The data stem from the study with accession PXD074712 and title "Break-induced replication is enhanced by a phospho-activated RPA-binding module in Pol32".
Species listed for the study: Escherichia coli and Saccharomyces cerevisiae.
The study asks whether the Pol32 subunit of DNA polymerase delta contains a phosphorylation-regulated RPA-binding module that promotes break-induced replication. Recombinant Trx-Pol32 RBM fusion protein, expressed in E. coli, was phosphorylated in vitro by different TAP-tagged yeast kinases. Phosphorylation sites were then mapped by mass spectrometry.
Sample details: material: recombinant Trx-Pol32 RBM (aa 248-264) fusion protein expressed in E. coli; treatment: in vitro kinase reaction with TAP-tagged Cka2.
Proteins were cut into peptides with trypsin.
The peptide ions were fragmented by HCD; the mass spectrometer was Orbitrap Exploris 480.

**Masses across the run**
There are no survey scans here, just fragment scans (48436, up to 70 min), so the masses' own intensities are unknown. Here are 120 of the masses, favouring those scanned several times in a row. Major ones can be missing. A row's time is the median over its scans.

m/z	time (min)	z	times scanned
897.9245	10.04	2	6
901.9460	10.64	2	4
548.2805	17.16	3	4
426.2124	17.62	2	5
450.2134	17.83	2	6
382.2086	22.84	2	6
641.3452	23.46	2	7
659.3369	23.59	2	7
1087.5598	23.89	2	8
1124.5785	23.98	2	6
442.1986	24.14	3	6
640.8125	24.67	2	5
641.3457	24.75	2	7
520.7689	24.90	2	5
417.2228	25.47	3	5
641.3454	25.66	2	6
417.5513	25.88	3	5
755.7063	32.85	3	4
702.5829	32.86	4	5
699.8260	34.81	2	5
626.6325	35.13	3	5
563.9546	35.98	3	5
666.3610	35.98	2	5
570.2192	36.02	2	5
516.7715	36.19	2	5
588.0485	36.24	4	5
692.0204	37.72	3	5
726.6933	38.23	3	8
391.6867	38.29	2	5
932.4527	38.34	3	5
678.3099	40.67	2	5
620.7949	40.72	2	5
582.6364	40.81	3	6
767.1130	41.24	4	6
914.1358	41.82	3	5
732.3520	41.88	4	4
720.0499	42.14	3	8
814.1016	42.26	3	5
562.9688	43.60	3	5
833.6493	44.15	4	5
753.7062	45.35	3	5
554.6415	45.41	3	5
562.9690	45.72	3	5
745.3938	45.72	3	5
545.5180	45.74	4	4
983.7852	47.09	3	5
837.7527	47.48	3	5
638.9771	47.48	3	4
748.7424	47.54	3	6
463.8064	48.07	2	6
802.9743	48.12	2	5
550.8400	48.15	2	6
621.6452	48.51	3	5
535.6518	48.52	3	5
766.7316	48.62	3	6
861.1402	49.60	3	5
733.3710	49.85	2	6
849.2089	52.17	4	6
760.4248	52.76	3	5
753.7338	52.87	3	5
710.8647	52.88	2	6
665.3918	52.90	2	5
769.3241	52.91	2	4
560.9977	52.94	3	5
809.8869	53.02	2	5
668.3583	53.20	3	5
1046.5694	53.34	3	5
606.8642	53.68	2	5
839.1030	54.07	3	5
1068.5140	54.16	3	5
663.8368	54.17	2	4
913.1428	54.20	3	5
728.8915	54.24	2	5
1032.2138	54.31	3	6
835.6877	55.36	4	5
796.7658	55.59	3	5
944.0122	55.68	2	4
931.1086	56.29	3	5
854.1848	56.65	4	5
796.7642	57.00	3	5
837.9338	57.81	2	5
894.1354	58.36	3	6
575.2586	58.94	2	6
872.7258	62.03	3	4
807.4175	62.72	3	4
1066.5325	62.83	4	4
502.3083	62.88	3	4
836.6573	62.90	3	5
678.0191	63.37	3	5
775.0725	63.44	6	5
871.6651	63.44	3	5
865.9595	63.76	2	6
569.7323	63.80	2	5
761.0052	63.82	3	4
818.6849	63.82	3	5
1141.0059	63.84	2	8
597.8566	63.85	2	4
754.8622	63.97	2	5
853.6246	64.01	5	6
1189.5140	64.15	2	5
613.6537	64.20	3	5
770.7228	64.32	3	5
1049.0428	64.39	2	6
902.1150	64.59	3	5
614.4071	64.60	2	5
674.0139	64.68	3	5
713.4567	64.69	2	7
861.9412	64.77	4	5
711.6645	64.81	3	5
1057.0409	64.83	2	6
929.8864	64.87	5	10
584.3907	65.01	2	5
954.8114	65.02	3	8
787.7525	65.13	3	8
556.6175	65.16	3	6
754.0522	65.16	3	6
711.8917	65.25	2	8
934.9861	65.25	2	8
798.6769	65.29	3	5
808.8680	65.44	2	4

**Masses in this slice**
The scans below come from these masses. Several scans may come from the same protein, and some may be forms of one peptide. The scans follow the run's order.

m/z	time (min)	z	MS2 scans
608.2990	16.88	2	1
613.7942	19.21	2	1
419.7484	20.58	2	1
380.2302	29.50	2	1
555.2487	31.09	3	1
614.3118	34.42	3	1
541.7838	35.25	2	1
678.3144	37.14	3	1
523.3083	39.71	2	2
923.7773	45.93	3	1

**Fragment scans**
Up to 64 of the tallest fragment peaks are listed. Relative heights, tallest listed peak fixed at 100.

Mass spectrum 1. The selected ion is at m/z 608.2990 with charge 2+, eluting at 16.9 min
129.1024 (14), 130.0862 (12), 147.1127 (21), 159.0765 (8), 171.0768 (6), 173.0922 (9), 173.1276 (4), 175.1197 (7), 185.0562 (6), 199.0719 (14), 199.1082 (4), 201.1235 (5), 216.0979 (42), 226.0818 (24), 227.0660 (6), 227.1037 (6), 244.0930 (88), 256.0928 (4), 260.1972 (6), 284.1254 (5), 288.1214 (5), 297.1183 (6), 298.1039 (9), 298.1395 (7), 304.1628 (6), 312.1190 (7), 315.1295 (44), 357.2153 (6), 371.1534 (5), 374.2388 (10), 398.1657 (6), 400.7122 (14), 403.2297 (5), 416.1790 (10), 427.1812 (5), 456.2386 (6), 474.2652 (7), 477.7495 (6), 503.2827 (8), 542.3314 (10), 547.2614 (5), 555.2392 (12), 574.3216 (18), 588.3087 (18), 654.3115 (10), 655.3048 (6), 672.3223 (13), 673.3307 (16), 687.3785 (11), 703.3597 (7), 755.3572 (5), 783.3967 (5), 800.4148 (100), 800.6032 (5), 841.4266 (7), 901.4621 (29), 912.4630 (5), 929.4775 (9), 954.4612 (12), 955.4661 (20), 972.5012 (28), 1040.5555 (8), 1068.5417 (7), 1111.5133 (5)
Top hit: NEATPEAEQVK
Confidence in the match: near certain
Assigned peaks: 129.10 y1-H2O; 130.09 y1-NH3; 147.11 y1; 173.09 int(AT); 199.11 int(TP); 216.10 a2; 226.08 b2-H2O; 227.07 b2-NH3; 227.10 int(PE); 244.09 b2; 297.12 b3-H2O; 298.10 b3-NH3; 298.14 int(PEA); 315.13 b3; 357.22 y3-NH3; 374.24 y3; 398.17 b4-H2O; 400.71 y7^2; 416.18 b4; 427.18 int(PEAE); 477.75 y9-H2O^2; 503.28 y4; 555.24 int(PEAEQ); 574.32 y5; 654.31 int(PEAEQV); 703.36 y6; 800.41 y7; 901.46 y8; 955.47 y9-NH3; 972.50 y9

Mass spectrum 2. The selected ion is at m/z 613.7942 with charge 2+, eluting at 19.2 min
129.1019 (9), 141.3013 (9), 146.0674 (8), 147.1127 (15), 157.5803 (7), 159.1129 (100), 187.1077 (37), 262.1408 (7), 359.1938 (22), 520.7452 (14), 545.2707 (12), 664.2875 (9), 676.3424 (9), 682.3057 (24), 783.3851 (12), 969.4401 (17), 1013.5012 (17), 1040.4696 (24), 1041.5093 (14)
Top hit: SVAGEHTWPDK
Confidence in the match: near certain
Assigned peaks: 129.10 y1-H2O; 147.11 y1; 159.11 a2; 187.11 b2; 262.14 y2; 359.19 y3; 520.75 y9^2; 545.27 y4; 682.31 b7; 783.39 y6; 969.44 y8; 1040.47 y9

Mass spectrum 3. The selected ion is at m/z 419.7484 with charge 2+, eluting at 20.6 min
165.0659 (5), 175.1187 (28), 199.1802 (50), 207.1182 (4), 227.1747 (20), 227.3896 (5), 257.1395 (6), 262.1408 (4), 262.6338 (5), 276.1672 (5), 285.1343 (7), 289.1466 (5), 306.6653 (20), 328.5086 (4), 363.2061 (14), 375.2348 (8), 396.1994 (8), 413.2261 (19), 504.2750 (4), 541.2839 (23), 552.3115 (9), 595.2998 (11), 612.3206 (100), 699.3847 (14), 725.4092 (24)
Top hit: LLAQHTR
Confidence in the match: near certain
Assigned peaks: 175.12 y1; 199.18 a2; 227.17 b2; 262.14 y4-H2O^2; 262.63 y4-NH3^2; 276.17 y2; 306.67 y5^2; 363.21 y6^2; 396.20 y3-NH3; 413.23 y3; 541.28 y4; 595.30 y5-NH3; 612.32 y5; 725.41 y6

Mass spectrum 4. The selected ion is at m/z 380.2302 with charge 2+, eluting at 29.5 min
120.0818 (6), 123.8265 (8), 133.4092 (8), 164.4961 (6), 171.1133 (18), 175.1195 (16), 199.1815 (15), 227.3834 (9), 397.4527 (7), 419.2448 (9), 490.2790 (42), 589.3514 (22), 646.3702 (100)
Top hit: IGVAMLR
Confidence in the match: near certain
Assigned peaks: 171.11 b2; 175.12 y1; 419.24 y3; 490.28 y4; 589.35 y5; 646.37 y6

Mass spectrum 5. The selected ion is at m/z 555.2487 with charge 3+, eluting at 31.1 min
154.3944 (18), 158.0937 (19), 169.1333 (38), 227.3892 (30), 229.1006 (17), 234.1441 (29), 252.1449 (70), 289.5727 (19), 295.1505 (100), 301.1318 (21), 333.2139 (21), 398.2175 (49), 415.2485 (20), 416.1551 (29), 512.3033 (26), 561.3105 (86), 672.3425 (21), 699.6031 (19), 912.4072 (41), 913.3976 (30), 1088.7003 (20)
Top hit: HYDWNGAMQPMVSK
Confidence in the match: very likely
Assigned peaks: 234.14 y2; 301.13 b2; 333.21 y3; 416.16 b3; 561.31 y5; 672.34 y6-NH3

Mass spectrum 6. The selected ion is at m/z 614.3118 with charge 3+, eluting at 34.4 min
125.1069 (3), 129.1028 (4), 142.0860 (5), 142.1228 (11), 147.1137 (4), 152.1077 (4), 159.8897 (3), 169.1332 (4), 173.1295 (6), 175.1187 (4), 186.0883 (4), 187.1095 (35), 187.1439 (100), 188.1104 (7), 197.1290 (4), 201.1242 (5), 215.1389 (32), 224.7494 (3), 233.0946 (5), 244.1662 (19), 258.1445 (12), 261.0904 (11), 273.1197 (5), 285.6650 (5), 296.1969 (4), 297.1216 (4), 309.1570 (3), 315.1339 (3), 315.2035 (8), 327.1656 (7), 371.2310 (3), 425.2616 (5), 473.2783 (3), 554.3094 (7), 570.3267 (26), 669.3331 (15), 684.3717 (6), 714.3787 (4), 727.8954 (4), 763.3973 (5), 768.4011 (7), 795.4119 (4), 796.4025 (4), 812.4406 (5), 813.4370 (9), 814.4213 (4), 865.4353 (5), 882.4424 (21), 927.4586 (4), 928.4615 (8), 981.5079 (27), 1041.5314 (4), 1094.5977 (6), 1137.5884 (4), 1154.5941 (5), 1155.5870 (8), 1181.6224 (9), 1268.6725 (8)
Top hit: TIMEGQSIVNVDEIHR
Confidence in the match: near certain
Assigned peaks: 173.13 int(SI-CO); 175.12 y1; 186.09 int(GQ); 187.14 a2; 197.13 b2-H2O; 201.12 int(SI); 215.14 b2; 233.09 int(ME-CO); 261.09 int(ME); 273.12 int(GQS); 425.26 y3; 554.31 y4; 669.33 y5; 768.40 y6; 882.44 y7; 981.51 y8; 1094.60 y9; 1154.59 b11-H2O; 1155.59 b11-NH3; 1181.62 y10

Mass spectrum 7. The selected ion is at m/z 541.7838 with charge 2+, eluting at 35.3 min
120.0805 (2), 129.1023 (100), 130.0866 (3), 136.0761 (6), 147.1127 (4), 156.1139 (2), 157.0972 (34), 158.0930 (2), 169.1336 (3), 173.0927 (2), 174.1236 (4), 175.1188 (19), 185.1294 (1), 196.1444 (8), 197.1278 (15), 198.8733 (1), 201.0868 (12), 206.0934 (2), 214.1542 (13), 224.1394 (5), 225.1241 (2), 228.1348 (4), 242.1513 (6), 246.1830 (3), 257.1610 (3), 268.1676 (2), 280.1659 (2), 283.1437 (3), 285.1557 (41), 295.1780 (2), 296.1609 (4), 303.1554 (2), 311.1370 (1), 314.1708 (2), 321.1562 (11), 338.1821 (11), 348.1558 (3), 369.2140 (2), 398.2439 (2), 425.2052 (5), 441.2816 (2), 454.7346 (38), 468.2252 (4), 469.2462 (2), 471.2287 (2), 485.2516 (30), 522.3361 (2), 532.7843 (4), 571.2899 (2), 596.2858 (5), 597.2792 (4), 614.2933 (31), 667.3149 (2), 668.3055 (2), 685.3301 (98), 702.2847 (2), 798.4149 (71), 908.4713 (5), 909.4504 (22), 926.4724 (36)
Top hit: GVQLAEFYR
Confidence in the match: near certain
Assigned peaks: 120.08 immonium F; 129.10 a2; 136.08 immonium Y; 157.10 b2; 158.09 y1-NH3; 173.09 int(AE-CO); 175.12 y1; 185.13 int(LA); 201.09 int(AE); 214.15 int(QL-CO); 228.13 int(VQ); 242.15 int(QL); 257.16 a3; 283.14 int(FY-CO); 285.16 b3; 296.16 int(LAE-H2O); 311.14 int(FY); 314.17 int(LAE); 321.16 y2-NH3; 338.18 y2; 348.16 int(AEF); 398.24 b4; 454.73 y7-H2O^2; 468.23 y3-NH3; 485.25 y3; 532.78 precursor-H2O^2; 596.29 y4-H2O; 614.29 y4; 667.31 y5-H2O; 668.31 y5-NH3; 685.33 y5; 798.41 y6; 909.45 y7-NH3; 926.47 y7

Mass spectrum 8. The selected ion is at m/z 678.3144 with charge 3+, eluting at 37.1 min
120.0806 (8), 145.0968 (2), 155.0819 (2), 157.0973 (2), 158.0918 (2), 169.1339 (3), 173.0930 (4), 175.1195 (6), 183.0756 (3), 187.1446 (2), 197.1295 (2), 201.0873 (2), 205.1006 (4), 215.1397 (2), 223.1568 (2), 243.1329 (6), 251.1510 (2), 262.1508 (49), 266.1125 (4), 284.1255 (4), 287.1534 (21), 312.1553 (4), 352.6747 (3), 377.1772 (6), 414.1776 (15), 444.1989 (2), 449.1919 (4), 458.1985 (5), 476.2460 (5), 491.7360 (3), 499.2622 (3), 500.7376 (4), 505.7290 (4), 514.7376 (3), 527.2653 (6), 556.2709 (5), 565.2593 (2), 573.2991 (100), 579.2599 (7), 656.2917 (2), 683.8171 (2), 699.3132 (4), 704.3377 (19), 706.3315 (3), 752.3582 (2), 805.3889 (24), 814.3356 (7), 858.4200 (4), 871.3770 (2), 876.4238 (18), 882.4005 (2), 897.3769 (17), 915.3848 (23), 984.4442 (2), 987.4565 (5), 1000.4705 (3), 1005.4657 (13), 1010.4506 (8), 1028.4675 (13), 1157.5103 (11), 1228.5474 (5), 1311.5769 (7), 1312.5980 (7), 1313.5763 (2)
Top hit: FEHIGDDTLEATMPVDSR
Confidence in the match: near certain
Assigned peaks: 120.08 immonium F; 145.10 int(AT-CO); 155.08 int(AT-H2O); 158.09 y1-NH3; 169.13 int(PV-CO); 173.09 int(AT); 175.12 y1; 183.08 int(EA-H2O); 187.14 int(TL-CO); 197.13 int(PV); 201.09 int(EA); 215.14 int(TL); 223.16 int(HI-CO); 243.13 int(LE); 251.15 int(HI); 262.15 y2; 287.15 y5^2; 312.16 int(PVD); 352.67 y6^2; 377.18 y3; 414.18 b3; 449.19 b8-H2O^2; 458.20 b8^2; 476.25 y4; 505.73 b9-H2O^2; 514.74 b9^2; 527.27 b4; 556.27 y5-NH3; 573.30 y5; 579.26 b10^2; 656.29 b12-H2O^2; 699.31 b6; 704.34 y6; 805.39 y7; 814.34 b7; 858.42 y8-H2O; 876.42 y8; 897.38 b8-H2O; 915.38 b8; 987.46 y9-H2O; 1000.47 a9; 1005.47 y9; 1010.45 b9-H2O; 1028.47 b9; 1157.51 b10; 1228.55 b11; 1311.58 b12-H2O

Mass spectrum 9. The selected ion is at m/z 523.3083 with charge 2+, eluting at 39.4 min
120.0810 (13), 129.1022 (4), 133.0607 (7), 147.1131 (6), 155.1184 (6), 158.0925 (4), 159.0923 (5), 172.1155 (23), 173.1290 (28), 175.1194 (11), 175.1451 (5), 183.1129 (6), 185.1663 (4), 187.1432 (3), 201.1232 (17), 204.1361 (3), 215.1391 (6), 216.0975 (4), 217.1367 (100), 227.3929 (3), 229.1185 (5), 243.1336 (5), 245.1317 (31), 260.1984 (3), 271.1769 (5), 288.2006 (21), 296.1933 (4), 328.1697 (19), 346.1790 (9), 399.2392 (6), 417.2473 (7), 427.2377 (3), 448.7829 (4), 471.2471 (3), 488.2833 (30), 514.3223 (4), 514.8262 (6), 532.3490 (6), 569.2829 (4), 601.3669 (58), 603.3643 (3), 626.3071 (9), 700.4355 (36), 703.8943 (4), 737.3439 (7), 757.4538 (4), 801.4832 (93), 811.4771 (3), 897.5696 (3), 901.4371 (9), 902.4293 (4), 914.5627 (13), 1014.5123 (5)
Top hit: MLTVIAEIR
Confidence in the match: near certain
Assigned peaks: 158.09 y1-NH3; 173.13 int(TV-CO); 175.12 y1; 183.11 int(TV-H2O); 187.14 int(LT-CO); 201.12 int(TV); 215.14 int(LT); 217.14 a2; 243.13 int(EI); 245.13 b2; 271.18 y2-NH3; 288.20 y2; 328.17 b3-H2O; 346.18 b3; 399.24 y3-H2O; 417.25 y3; 427.24 b4-H2O; 448.78 y8-H2O^2; 488.28 y4; 601.37 y5; 700.44 y6; 801.48 y7; 914.56 y8

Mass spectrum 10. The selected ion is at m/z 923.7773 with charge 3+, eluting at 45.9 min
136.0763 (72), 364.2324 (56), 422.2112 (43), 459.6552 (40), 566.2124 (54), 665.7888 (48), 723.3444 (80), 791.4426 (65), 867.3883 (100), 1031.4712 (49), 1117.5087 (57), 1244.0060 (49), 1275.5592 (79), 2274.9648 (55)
Top hit: LHLIANEPGTYDGISASYSGPGFSGMK
Confidence in the match: very likely
Assigned peaks: 136.08 immonium Y; 364.23 b3; 422.21 y4; 723.34 y7; 791.44 b7; 867.39 y9; 1117.51 y11; 1275.56 y13; 2274.96 y23-H2O

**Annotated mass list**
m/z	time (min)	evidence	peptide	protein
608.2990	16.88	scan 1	NEATPEAEQVK	ZEO1
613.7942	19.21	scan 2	SVAGEHTWPDK	cysB
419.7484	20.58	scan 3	LLAQHTR	nudC
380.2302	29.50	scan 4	IGVAMLR	ldhA
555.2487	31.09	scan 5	HYDWNGAMQPMVSK	lpoB
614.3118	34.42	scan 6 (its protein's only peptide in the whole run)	TIMEGQSIVNVDEIHR	rpiR (rests on one peptide)
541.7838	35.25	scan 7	GVQLAEFYR	nudC
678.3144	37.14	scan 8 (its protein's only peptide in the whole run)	FEHIGDDTLEATMPVDSR	menI (rests on one peptide)
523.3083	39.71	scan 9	MLTVIAEIR	ygiN
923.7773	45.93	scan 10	LHLIANEPGTYDGISASYSGPGFSGMK	cyoA

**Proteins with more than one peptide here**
- Scans 3 and 7: 2 peptides of NAD-capped RNA hydrolase NudC (nudC, P32664). These scans cover residues 85-93 and 142-148 of its 257 residues.